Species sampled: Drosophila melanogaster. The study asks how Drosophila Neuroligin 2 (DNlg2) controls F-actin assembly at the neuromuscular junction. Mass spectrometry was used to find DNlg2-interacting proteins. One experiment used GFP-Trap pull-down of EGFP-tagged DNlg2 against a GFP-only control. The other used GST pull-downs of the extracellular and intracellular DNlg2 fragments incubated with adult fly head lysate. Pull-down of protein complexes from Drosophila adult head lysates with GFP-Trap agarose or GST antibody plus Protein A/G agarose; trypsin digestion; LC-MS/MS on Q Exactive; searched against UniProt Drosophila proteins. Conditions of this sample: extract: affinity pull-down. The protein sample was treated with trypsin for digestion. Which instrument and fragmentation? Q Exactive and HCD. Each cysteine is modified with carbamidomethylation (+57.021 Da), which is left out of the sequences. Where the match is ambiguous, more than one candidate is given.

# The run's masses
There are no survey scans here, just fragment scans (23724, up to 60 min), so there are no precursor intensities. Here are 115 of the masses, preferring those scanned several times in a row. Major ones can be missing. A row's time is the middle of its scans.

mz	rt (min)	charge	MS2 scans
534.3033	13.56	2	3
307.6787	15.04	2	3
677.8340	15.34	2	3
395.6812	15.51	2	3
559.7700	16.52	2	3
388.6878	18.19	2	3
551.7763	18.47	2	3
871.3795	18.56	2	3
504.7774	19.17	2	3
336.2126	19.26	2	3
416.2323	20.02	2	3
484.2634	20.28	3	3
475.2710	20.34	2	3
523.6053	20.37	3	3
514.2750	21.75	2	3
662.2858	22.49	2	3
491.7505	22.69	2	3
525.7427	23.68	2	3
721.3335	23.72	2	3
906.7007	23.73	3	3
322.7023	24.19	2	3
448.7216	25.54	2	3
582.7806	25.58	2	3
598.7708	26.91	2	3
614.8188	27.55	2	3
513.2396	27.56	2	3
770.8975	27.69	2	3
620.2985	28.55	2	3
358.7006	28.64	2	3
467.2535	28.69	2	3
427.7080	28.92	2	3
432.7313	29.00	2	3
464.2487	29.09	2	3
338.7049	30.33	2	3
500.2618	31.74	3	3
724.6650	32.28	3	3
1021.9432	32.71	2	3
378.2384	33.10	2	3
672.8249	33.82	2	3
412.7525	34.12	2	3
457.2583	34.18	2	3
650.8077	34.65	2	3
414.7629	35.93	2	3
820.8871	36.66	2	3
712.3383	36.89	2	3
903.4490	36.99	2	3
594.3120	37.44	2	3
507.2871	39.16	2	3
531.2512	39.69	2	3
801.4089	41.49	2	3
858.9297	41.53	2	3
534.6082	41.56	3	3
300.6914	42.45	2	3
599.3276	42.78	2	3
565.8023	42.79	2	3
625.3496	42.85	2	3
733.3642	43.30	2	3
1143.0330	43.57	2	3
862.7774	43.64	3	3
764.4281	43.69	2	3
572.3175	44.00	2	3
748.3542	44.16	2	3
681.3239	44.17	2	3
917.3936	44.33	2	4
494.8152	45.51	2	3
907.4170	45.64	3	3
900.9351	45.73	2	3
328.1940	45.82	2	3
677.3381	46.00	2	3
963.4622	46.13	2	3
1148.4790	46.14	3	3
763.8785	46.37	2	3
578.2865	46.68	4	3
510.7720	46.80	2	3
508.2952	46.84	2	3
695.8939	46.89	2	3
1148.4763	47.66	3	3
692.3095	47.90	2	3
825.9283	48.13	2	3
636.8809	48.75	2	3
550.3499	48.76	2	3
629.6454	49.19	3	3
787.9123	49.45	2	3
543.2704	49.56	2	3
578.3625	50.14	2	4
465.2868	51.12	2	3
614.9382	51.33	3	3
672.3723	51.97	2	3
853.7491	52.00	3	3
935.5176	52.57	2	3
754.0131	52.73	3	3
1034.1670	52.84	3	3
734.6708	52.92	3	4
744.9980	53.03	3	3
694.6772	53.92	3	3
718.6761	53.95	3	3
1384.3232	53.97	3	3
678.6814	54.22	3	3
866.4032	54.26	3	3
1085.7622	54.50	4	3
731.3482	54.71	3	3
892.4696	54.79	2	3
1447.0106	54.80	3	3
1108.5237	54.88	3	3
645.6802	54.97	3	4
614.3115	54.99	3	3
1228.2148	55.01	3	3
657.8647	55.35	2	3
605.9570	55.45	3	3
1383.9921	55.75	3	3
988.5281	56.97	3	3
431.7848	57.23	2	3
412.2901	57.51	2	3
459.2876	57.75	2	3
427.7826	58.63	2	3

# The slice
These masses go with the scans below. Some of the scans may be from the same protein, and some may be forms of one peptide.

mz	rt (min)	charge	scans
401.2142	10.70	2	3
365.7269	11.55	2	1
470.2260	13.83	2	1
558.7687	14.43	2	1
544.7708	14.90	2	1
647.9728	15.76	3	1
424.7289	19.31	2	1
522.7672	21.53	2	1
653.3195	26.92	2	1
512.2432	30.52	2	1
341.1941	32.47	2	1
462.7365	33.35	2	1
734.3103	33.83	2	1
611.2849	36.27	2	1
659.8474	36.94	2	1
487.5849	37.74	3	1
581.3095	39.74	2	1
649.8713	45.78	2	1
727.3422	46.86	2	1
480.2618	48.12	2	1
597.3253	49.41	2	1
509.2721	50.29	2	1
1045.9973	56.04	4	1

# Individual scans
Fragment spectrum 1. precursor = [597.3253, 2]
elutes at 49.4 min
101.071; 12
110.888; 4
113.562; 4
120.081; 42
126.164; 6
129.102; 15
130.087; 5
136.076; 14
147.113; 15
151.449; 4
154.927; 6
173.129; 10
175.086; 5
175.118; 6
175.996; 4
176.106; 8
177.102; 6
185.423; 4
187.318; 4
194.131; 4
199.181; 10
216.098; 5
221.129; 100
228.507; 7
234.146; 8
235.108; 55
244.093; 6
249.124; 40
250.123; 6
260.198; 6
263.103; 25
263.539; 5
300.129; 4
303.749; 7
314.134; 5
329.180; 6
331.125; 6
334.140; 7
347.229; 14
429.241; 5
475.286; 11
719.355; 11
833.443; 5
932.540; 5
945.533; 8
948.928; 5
Candidates:
1. TFLIEDQSLK (confidence 0.99)
Protein: Fatty acid synthase (FASN1, B7Z001)
Interpreted peaks: {"147.11": "y1", "260.20": "y2", "347.23": "y3", "945.53": "y8", "249.12": "b2", "475.29": "b4", "719.36": "b6", "129.10": "y1-H2O", "130.09": "y1-NH3", "221.13": "a2", "216.10": "int QS", "244.09": "int DQ", "329.18": "int QSL", "331.13": "int DQS", "101.07": "Q immonium", "120.08": "F immonium"}

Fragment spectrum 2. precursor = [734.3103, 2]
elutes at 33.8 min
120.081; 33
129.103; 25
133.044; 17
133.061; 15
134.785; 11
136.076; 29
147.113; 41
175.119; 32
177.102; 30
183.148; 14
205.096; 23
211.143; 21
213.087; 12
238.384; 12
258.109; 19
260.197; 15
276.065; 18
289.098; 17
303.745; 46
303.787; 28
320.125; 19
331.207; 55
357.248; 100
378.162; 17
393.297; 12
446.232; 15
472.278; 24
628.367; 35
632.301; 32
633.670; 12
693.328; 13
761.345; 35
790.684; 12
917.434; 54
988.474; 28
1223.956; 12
Candidates:
1. GFDCAGVEGEDVGR (confidence 0.99)
Protein: Phosphotransferase (Hex-C, Q7JYW9)
Interpreted peaks: {"175.12": "y1", "331.21": "y3", "446.23": "y4", "632.30": "y6", "761.35": "y7", "917.43": "y9", "988.47": "y10", "205.10": "b2", "320.13": "b3", "177.10": "a2", "289.10": "int CAG", "120.08": "F immonium", "133.04": "C(cam) immonium"}

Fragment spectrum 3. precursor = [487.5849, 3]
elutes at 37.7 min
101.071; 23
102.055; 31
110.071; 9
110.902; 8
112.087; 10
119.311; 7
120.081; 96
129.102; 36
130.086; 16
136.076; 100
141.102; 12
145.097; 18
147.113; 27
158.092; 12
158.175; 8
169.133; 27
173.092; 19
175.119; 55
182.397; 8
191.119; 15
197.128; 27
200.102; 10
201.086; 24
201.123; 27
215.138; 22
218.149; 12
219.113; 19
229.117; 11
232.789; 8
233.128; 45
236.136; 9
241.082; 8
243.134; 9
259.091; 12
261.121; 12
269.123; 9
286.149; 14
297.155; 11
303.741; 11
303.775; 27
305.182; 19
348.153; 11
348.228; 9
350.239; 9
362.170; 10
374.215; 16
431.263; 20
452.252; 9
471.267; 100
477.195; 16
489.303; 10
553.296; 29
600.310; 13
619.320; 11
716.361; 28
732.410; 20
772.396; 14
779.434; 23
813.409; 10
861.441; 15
Candidates:
1. FAEEVITAEPAQR (confidence 0.99)
Protein: Fatty acid synthase (FASN1, B7Z001)
Interpreted peaks: {"175.12": "y1", "374.22": "y3", "471.27": "y4", "236.14": "y4 2+", "600.31": "y5", "772.40": "y7", "219.11": "b2", "348.15": "b3", "477.20": "b4", "861.44": "b8", "158.09": "y1-NH3", "286.15": "y2-NH3", "191.12": "a2", "297.16": "int PAQ", "101.07": "Q immonium", "102.06": "E immonium", "112.09": "R-NH3 immonium", "120.08": "F immonium"}

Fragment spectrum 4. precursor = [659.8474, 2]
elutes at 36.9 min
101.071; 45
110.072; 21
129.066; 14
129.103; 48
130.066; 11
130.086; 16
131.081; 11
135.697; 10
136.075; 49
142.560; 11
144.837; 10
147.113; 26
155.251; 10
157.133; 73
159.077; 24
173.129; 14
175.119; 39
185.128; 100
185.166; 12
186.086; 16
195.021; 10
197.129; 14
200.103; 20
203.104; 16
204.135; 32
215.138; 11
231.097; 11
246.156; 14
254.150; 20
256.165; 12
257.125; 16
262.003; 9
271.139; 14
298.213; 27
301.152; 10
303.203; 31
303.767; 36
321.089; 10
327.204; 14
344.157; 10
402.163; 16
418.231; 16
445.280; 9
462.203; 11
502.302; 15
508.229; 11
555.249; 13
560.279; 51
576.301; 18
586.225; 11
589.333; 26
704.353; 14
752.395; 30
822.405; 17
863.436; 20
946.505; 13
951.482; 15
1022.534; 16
Candidates:
1. ASLTELQSADVGK (confidence 0.99)
Protein: Microsomal triacylglycerol transfer protein (Mtp, Q9VIH3)
Interpreted peaks: {"147.11": "y1", "204.14": "y2", "303.20": "y3", "418.23": "y4", "576.30": "y6", "704.35": "y7", "159.08": "b2", "129.10": "y1-H2O", "130.09": "y1-NH3", "254.15": "b3-H2O", "131.08": "a2", "101.07": "Q immonium"}
Likely interfering peptide: ALIAAQYSGAQVK (2+, m/z 660.37): b2 185.13, b3 298.21, y4 445.28, y5 502.30, y6 589.33, y7 752.40, b10 946.51, y10 1022.53

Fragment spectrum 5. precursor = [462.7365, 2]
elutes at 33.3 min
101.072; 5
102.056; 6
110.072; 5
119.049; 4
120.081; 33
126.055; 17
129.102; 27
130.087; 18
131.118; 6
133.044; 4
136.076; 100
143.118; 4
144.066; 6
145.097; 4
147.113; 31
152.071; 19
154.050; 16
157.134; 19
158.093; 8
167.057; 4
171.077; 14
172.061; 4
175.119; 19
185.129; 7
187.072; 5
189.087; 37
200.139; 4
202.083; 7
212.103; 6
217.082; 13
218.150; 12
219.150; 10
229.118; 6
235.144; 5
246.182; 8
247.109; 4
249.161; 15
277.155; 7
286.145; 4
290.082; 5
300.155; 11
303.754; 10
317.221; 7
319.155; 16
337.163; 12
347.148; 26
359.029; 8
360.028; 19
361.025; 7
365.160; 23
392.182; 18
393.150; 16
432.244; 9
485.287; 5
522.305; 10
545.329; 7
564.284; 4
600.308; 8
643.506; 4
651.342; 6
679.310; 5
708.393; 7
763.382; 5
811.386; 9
Candidates:
1. SEYLDAVK (confidence 0.99)
Protein: Probable cytochrome P450 312a1 (Cyp312a1, Q9VVN6)
Interpreted peaks: {"147.11": "y1", "246.18": "y2", "317.22": "y3", "432.24": "y4", "545.33": "y5", "708.39": "y6", "217.08": "b2", "129.10": "y1-H2O", "130.09": "y1-NH3", "189.09": "a2", "300.16": "int LDA", "392.18": "int YLD", "102.06": "E immonium", "136.08": "Y immonium"}

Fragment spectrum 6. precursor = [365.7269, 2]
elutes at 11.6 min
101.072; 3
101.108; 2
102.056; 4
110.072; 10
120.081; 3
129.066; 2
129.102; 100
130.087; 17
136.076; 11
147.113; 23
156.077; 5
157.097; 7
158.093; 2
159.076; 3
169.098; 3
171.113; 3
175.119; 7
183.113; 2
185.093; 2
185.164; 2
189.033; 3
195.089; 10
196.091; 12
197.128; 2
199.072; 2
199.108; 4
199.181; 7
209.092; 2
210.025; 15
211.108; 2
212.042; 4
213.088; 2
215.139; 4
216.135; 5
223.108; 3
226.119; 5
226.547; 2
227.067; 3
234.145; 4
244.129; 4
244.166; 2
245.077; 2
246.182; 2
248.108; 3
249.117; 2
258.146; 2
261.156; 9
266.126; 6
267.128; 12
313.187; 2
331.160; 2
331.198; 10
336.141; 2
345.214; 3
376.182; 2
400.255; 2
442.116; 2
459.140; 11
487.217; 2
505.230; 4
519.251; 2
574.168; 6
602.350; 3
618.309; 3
Candidates:
1. KGLTPSK (confidence 0.95)
Protein: Small ribosomal subunit protein uS15 (RpS13, Q03334)
Interpreted peaks: {"147.11": "y1", "234.15": "y2", "331.20": "y3", "602.35": "y6", "400.26": "b4", "129.10": "y1-H2O", "130.09": "y1-NH3", "216.14": "y2-H2O", "313.19": "y3-H2O", "169.10": "b2-NH3", "101.11": "a1"}

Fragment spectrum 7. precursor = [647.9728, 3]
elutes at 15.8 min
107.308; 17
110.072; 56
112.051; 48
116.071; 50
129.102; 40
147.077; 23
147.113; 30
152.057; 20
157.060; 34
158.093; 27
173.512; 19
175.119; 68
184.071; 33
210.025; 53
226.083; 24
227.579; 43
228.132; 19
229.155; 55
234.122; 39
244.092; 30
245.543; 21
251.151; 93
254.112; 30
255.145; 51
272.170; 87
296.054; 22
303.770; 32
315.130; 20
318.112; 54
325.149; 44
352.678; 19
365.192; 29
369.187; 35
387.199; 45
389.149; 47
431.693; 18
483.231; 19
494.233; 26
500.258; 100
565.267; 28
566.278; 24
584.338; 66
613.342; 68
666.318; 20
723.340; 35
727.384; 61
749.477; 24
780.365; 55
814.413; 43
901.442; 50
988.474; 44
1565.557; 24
Candidates:
1. LHNEATGGSSSSSNINNPR (confidence 0.99)
Protein: Proctolin (Proc, Q9VLV9)
Interpreted peaks: {"175.12": "y1", "272.17": "y2", "500.26": "y4", "613.34": "y5", "727.38": "y6", "814.41": "y7", "901.44": "y8", "988.47": "y9", "251.15": "b2", "365.19": "b3", "494.23": "b4", "565.27": "b5", "666.32": "b6", "723.34": "b7", "780.37": "b8", "158.09": "y1-NH3", "255.15": "y2-NH3", "369.19": "y3-NH3", "483.23": "y4-NH3", "325.15": "b6-NH3 2+", "226.08": "int NE-H2O", "228.13": "int NI", "244.09": "int NE", "315.13": "int NEA", "110.07": "H immonium"}

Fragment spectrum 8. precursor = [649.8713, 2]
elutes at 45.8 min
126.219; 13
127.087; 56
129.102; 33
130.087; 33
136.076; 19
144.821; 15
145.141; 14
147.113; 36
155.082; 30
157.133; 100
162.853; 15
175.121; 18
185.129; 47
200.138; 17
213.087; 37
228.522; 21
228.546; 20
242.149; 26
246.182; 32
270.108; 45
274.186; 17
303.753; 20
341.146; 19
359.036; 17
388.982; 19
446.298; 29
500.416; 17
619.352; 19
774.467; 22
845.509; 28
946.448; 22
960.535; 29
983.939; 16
Candidates:
1. ALGPDATNLSLVK (confidence 0.99)
Protein: Fatty acid synthase (FASN1, B7Z001)
Interpreted peaks: {"147.11": "y1", "246.18": "y2", "446.30": "y4", "774.47": "y7", "845.51": "y8", "960.54": "y9", "185.13": "b2", "242.15": "b3", "129.10": "y1-H2O", "130.09": "y1-NH3", "157.13": "a2", "127.09": "int GP-CO", "155.08": "int GP", "213.09": "int PD", "270.11": "int GPD", "341.15": "int GPDA"}

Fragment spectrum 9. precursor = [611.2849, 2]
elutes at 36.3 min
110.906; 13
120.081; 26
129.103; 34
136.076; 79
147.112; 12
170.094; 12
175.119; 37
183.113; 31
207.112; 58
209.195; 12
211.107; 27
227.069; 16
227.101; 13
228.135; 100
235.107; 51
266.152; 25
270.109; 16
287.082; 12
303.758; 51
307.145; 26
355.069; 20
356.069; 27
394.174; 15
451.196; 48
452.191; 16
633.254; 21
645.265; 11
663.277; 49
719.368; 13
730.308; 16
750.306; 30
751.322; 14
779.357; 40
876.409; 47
Candidates:
1. LNMLSPDGSCK (confidence 0.99)
Protein: Fatty acid synthase (FASN1, B7Z001)
Interpreted peaks: {"147.11": "y1", "307.15": "y2", "394.17": "y3", "451.20": "y4", "663.28": "y6", "750.31": "y7", "228.14": "b2", "129.10": "y1-H2O", "645.27": "y6-H2O", "211.11": "b2-NH3", "270.11": "int PDG"}

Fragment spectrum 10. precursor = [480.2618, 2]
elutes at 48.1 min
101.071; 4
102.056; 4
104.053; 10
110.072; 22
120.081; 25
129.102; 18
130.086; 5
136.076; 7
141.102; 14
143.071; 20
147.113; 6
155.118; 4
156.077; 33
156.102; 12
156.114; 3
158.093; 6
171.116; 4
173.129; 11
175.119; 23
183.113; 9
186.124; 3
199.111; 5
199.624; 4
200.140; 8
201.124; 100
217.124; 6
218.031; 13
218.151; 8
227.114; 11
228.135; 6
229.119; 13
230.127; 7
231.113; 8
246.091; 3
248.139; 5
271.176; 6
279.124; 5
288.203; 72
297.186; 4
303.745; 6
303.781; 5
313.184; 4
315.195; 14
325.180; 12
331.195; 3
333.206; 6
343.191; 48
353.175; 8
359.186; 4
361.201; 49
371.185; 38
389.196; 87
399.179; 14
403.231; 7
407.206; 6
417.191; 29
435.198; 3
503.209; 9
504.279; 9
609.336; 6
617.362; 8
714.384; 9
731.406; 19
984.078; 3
Candidates:
1. DINLTDLR (confidence 0.99)
Protein: cGMP-dependent protein kinase, isozyme 2 forms cD4/T1/T3A/T3B (for, Q03043)
Interpreted peaks: {"175.12": "y1", "288.20": "y2", "403.23": "y3", "504.28": "y4", "617.36": "y5", "731.41": "y6", "229.12": "b2", "158.09": "y1-NH3", "271.18": "y2-NH3", "714.38": "y6-NH3", "201.12": "a2"}

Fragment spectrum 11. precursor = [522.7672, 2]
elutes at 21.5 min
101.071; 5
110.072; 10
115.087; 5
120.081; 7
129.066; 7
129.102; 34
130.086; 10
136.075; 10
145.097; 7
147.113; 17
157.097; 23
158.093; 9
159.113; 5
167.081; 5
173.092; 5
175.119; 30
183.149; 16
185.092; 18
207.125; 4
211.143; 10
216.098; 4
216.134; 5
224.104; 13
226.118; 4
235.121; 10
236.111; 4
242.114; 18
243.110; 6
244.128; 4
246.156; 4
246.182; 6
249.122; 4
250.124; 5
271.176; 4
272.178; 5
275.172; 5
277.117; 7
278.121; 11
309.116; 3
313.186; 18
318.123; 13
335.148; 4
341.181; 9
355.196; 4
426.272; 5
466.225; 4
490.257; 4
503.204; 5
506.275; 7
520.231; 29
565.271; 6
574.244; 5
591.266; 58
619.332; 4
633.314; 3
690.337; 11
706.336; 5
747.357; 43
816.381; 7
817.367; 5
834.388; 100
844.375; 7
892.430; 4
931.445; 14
Candidates:
1. LPSGVAGQCR (confidence 0.99)
Protein: BcDNA.GH08312 (Sap-r, Q9Y125)
Interpreted peaks: {"175.12": "y1", "335.15": "y2", "520.23": "y4", "591.27": "y5", "690.34": "y6", "747.36": "y7", "834.39": "y8", "931.45": "y9", "466.23": "y9 2+", "211.14": "b2", "355.20": "b4", "158.09": "y1-NH3", "318.12": "y2-NH3", "503.20": "y4-NH3", "574.24": "y5-NH3", "816.38": "y8-H2O", "817.37": "y8-NH3", "183.15": "a2", "129.07": "int AG", "129.10": "int GV-CO", "157.10": "int GV", "167.08": "int PS-H2O", "185.09": "int PS", "224.10": "int PSG-H2O", "226.12": "int SGV-H2O", "242.11": "int PSG", "244.13": "int SGV", "341.18": "int PSGV", "101.07": "Q immonium"}

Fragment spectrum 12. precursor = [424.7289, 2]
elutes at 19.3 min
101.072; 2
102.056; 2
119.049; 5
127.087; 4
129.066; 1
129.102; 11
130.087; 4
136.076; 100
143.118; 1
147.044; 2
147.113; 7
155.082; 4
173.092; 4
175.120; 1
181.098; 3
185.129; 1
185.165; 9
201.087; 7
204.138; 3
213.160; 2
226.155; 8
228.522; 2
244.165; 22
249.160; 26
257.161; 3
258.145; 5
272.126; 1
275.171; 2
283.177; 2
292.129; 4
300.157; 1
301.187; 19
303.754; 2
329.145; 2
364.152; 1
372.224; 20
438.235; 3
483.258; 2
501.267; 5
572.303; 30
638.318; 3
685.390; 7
Candidates:
1. YIAEAGPK (confidence 0.99)
Protein: Fatty acid synthase (FASN1, B7Z001)
Interpreted peaks: {"147.11": "y1", "244.17": "y2", "301.19": "y3", "372.22": "y4", "501.27": "y5", "572.30": "y6", "685.39": "y7", "129.10": "y1-H2O", "130.09": "y1-NH3", "226.16": "y2-H2O", "283.18": "y3-H2O", "483.26": "y5-H2O", "249.16": "a2", "101.07": "int AG-CO", "127.09": "int GP-CO", "129.07": "int AG", "155.08": "int GP", "173.09": "int AE-CO", "185.13": "int IA", "201.09": "int AE", "272.13": "int AEA", "329.15": "int AEAG", "102.06": "E immonium", "136.08": "Y immonium"}

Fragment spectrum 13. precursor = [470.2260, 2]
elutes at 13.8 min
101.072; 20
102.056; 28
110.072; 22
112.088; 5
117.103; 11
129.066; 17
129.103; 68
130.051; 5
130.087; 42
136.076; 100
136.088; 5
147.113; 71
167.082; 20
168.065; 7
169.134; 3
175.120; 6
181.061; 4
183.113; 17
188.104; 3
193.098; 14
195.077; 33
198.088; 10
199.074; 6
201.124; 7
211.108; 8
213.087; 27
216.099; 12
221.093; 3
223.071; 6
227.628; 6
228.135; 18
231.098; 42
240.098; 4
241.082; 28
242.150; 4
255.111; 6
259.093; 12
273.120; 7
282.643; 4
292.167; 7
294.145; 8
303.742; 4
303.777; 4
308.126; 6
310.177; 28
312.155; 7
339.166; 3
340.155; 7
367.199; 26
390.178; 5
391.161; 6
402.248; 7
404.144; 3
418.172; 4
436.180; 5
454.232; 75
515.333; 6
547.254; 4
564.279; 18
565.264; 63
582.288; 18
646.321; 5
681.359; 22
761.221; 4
Candidates:
1. EEVQSGYK (confidence 0.99)
Protein: MICOS complex subunit (Mic26-27, Q9VEY5)
Interpreted peaks: {"147.11": "y1", "310.18": "y2", "367.20": "y3", "454.23": "y4", "582.29": "y5", "681.36": "y6", "259.09": "b2", "129.10": "y1-H2O", "130.09": "y1-NH3", "292.17": "y2-H2O", "564.28": "y5-H2O", "565.26": "y5-NH3", "282.64": "y5-H2O 2+", "241.08": "b2-H2O", "340.16": "b3-H2O", "102.06": "a1", "231.10": "a2", "188.10": "int QS-CO", "193.10": "int GY-CO", "198.09": "int QS-H2O", "216.10": "int QS", "221.09": "int GY", "228.14": "int VQ", "255.11": "int QSG-H2O", "273.12": "int QSG", "308.13": "int SGY", "101.07": "Q immonium", "136.08": "Y immonium"}

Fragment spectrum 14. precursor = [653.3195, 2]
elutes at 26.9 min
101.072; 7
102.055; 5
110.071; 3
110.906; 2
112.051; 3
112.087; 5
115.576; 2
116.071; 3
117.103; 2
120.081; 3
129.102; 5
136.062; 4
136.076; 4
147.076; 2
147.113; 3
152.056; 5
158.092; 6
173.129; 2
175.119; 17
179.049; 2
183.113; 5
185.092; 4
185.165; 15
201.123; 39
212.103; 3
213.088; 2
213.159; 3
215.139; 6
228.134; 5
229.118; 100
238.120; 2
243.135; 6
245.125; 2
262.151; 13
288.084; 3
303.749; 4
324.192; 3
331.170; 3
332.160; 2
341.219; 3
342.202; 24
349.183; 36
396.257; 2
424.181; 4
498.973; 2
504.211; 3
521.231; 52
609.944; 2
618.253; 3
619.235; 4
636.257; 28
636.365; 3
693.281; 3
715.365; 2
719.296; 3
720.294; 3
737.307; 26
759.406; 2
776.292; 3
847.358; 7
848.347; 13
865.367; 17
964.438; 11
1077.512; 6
Candidates:
1. VELVQTN(+0.98)GDSSR (confidence 0.99)
Protein: cGMP-dependent protein kinase, isozyme 2 forms cD4/T1/T3A/T3B (for, Q03043)
Interpreted peaks: {"175.12": "y1", "262.15": "y2", "349.18": "y3", "521.23": "y5", "636.26": "y6", "737.31": "y7", "865.37": "y8", "964.44": "y9", "1077.51": "y10", "229.12": "b2", "342.20": "b3", "158.09": "y1-NH3", "245.13": "y2-NH3", "331.17": "y3-H2O", "332.16": "y3-NH3", "618.25": "y6-H2O", "619.24": "y6-NH3", "719.30": "y7-H2O", "847.36": "y8-H2O", "424.18": "y8-H2O 2+", "324.19": "b3-H2O", "201.12": "a2", "185.17": "int LV-CO", "213.16": "int LV", "215.14": "int EL-CO", "228.13": "int VQ", "243.14": "int EL", "288.08": "int N(+0.98)GD", "341.22": "int LVQ", "101.07": "Q immonium", "102.06": "E immonium", "112.09": "R-NH3 immonium"}

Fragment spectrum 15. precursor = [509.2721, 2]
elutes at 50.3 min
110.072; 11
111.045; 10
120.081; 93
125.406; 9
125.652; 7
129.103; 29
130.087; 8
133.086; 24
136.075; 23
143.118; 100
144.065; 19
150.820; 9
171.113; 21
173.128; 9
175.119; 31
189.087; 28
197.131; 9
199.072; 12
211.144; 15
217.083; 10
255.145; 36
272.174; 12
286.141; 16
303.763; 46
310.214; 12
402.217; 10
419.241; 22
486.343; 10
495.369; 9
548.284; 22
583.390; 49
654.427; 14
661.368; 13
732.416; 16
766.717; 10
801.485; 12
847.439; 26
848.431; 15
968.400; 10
Candidates:
1. GIDAIEFPR (confidence 0.99)
Protein: cGMP-dependent protein kinase, isozyme 2 forms cD4/T1/T3A/T3B (for, Q03043)
Interpreted peaks: {"175.12": "y1", "272.17": "y2", "419.24": "y3", "548.28": "y4", "661.37": "y5", "732.42": "y6", "847.44": "y7", "171.11": "b2", "286.14": "b3", "255.15": "y2-NH3", "402.22": "y3-NH3", "143.12": "a2", "120.08": "F immonium"}

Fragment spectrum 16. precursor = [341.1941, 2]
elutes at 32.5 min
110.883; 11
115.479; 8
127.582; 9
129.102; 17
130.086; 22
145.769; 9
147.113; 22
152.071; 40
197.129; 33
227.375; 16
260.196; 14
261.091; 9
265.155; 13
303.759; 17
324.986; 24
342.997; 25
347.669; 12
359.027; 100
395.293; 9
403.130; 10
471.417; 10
Candidates: unidentified

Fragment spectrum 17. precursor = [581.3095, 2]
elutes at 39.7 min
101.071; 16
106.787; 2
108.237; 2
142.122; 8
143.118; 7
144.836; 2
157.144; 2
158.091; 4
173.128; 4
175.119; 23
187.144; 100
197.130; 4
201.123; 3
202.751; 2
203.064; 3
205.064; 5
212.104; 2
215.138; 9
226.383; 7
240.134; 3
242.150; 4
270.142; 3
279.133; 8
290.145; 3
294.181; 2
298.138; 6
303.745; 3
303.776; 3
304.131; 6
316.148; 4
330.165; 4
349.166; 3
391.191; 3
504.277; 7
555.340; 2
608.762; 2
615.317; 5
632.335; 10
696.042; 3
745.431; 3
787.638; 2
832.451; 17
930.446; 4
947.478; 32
Candidates:
1. TIDSLQLTDR (confidence 0.99)
Protein: 1-Cys peroxiredoxin (Prx6c, Q9GPQ0)
Interpreted peaks: {"175.12": "y1", "290.15": "y2", "391.19": "y3", "504.28": "y4", "632.34": "y5", "832.45": "y7", "947.48": "y8", "215.14": "b2", "330.17": "b3", "158.09": "y1-NH3", "930.45": "y8-NH3", "197.13": "b2-H2O", "187.14": "a2", "173.13": "int SL-CO", "201.12": "int SL", "203.06": "int DS", "242.15": "int LQ", "298.14": "int IDS-H2O", "316.15": "int IDS", "101.07": "Q immonium"}

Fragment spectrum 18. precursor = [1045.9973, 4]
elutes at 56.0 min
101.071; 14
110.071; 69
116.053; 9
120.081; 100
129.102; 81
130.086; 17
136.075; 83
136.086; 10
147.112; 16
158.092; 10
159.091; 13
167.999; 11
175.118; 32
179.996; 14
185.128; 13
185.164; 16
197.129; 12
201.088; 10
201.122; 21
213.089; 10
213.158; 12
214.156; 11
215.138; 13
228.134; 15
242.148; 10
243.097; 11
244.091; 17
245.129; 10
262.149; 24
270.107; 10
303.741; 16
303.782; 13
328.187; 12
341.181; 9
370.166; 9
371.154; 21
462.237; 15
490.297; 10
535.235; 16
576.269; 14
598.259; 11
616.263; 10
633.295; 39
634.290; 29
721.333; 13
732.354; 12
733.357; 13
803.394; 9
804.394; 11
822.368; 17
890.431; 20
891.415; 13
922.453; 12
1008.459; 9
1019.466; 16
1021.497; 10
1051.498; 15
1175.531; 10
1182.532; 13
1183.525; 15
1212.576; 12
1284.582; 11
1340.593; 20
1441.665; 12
Candidates: no reliable match

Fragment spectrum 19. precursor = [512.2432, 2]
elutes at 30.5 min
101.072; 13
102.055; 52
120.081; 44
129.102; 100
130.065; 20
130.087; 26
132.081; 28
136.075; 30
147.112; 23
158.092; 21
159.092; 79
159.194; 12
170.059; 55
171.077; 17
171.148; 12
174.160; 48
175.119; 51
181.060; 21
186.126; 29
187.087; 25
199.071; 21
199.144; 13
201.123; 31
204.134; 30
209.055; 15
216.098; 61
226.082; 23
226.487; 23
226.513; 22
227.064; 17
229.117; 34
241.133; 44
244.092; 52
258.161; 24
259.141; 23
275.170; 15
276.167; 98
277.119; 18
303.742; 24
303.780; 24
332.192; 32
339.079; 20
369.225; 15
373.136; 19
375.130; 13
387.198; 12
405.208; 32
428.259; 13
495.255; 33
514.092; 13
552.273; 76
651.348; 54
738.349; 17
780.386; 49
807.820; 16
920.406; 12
Candidates:
1. NEEVFETR (confidence 0.99)
Protein: Phosphotransferase (Hex-C, Q7JYW9)
Interpreted peaks: {"175.12": "y1", "276.17": "y2", "405.21": "y3", "552.27": "y4", "651.35": "y5", "780.39": "y6", "244.09": "b2", "373.14": "b3", "158.09": "y1-NH3", "259.14": "y2-NH3", "387.20": "y3-H2O", "226.08": "b2-H2O", "227.06": "b2-NH3", "216.10": "a2", "102.06": "E immonium", "120.08": "F immonium"}

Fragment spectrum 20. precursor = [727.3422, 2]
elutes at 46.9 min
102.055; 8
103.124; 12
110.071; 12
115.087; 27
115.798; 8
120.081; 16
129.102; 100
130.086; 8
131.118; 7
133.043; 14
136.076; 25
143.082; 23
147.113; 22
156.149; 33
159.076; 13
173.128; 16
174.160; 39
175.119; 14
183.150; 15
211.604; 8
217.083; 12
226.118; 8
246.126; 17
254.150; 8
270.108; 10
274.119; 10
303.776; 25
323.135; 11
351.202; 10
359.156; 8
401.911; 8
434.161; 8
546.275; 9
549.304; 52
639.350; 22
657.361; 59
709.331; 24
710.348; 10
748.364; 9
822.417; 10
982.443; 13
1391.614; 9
Candidates:
1. AATDLCICPTGFK (confidence 0.99)
Protein: Protein cueball (cue, Q95RU0)
Interpreted peaks: {"147.11": "y1", "351.20": "y3", "549.30": "y5", "709.33": "y6", "822.42": "y7", "982.44": "y8", "143.08": "b2", "359.16": "b4", "129.10": "y1-H2O", "130.09": "y1-NH3", "226.12": "b3-H2O", "115.09": "a2", "120.08": "F immonium", "133.04": "C(cam) immonium"}

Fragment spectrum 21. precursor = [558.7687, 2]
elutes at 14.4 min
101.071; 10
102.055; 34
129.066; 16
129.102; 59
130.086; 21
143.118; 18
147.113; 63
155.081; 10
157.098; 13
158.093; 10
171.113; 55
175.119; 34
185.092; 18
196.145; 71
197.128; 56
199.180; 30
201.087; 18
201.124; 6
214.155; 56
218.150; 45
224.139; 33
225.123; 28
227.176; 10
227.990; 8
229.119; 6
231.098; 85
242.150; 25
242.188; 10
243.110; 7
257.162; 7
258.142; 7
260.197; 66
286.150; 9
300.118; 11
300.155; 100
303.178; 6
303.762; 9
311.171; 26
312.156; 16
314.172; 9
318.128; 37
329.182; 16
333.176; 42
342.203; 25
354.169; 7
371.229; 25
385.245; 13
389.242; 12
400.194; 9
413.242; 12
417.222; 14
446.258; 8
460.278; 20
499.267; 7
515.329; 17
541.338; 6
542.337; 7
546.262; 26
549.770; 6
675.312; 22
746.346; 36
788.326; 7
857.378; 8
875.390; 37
Candidates:
1. QLEAEENQR (confidence 0.99)
Protein: Limpet, isoform J (Lmpt, M9MRX0)
Interpreted peaks: {"175.12": "y1", "303.18": "y2", "417.22": "y3", "546.26": "y4", "675.31": "y5", "746.35": "y6", "875.39": "y7", "242.15": "b2", "158.09": "y1-NH3", "286.15": "y2-NH3", "400.19": "y3-NH3", "857.38": "y7-H2O", "224.14": "b2-H2O", "225.12": "b2-NH3", "354.17": "b3-NH3", "101.07": "a1", "214.16": "a2", "549.77": "p-H2O 2+", "314.17": "int LEA", "102.06": "E immonium"}

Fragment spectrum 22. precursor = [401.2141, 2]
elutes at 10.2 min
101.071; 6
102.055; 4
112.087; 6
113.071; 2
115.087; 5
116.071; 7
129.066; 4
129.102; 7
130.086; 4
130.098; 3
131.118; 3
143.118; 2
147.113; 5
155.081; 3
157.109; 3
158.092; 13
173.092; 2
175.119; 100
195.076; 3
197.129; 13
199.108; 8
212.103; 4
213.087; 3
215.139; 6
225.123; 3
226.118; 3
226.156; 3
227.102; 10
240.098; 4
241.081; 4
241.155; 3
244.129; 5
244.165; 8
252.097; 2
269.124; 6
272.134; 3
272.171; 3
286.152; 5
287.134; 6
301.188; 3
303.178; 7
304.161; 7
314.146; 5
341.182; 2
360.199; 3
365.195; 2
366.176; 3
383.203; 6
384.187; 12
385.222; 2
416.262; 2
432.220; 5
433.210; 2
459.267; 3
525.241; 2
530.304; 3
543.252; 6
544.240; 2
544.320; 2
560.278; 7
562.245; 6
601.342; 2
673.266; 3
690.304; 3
Candidates:
1. EAAAVNAR (confidence 0.85)
Protein: Glyoxylate reductase/hydroxypyruvate reductase (CG1236, Q8MR05)
Interpreted peaks: {"175.12": "y1", "360.20": "y3", "459.27": "y4", "530.30": "y5", "601.34": "y6", "157.11": "y1-H2O", "158.09": "y1-NH3", "102.06": "a1", "173.09": "a2", "244.13": "a3", "112.09": "R-NH3 immonium"}

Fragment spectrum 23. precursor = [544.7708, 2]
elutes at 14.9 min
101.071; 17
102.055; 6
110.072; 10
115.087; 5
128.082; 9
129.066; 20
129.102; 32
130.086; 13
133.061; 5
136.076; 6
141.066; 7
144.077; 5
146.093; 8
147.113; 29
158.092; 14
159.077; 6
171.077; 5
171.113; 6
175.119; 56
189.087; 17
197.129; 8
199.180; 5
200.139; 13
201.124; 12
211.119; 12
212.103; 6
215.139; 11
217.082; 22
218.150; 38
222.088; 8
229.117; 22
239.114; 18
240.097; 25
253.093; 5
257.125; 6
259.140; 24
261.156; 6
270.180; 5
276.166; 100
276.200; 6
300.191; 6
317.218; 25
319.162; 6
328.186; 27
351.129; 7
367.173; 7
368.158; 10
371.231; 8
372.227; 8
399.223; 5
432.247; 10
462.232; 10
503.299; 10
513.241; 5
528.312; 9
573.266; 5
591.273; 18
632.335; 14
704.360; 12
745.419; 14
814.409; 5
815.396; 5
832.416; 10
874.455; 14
Candidates:
1. QQQIEADTR (confidence 0.99)
Protein: Limpet, isoform J (Lmpt, M9MRX0)
Interpreted peaks: {"175.12": "y1", "276.17": "y2", "462.23": "y4", "591.27": "y5", "704.36": "y6", "832.42": "y7", "257.13": "b2", "158.09": "y1-NH3", "259.14": "y2-NH3", "573.27": "y5-H2O", "814.41": "y7-H2O", "815.40": "y7-NH3", "239.11": "b2-H2O", "240.10": "b2-NH3", "367.17": "b3-H2O", "368.16": "b3-NH3", "101.07": "a1", "102.06": "E immonium"}

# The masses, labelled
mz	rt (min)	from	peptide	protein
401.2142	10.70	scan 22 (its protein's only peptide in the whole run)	EAAAVNAR	Glyoxylate reductase/hydroxypyruvate reductase (Q8MR05) (rests on one peptide)
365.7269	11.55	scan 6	KGLTPSK	RpS13
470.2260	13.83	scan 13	EEVQSGYK	Mic26-27
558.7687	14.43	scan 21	QLEAEENQR	Lmpt
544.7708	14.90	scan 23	QQQIEADTR	Lmpt
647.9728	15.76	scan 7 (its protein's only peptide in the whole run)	LHNEATGGSSSSSNINNPR	Proc (rests on one peptide)
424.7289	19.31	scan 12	YIAEAGPK	FASN1
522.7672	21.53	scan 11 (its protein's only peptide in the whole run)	LPSGVAGQCR	Sap-r (rests on one peptide)
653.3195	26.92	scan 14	VELVQTN(+0.98)GDSSR	for
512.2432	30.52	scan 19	NEEVFETR	Hex-C
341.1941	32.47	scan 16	unknown	-
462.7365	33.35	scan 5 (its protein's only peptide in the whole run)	SEYLDAVK	Cyp312a1 (rests on one peptide)
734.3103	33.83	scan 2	GFDCAGVEGEDVGR	Hex-C
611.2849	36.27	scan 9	LNMLSPDGSCK	FASN1
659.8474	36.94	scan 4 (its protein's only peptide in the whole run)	ASLTELQSADVGK	Mtp (rests on one peptide)
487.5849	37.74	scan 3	FAEEVITAEPAQR	FASN1
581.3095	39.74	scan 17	TIDSLQLTDR	Prx6c
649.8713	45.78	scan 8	ALGPDATNLSLVK	FASN1
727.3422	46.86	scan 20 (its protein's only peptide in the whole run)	AATDLCICPTGFK	cue (rests on one peptide)
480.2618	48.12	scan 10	DINLTDLR	for
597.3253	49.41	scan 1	TFLIEDQSLK	FASN1
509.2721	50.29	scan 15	GIDAIEFPR	for
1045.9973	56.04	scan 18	unknown	-

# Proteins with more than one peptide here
- Scans 1, 3, 8, 9 and 12: 5 peptides of Fatty acid synthase (FASN1, B7Z001). These scans cover residues 107-119, 343-353, 826-833, 914-926 and 2520-2529 of its 2540 residues.
- Scans 2 and 19: 2 peptides of Phosphotransferase (Hex-C, Q7JYW9). These scans cover residues 156-169 and 322-329 of its 454 residues.
- Scans 10, 14 and 15: 3 peptides of cGMP-dependent protein kinase, isozyme 2 forms cD4/T1/T3A/T3B (for, Q03043). These scans cover residues 771-778, 791-802 and 990-998 of its 1088 residues.
- Scans 21 and 23: 2 peptides of Limpet, isoform J (Lmpt, M9MRX0). These scans cover residues 112-120 and 177-185 of its 989 residues.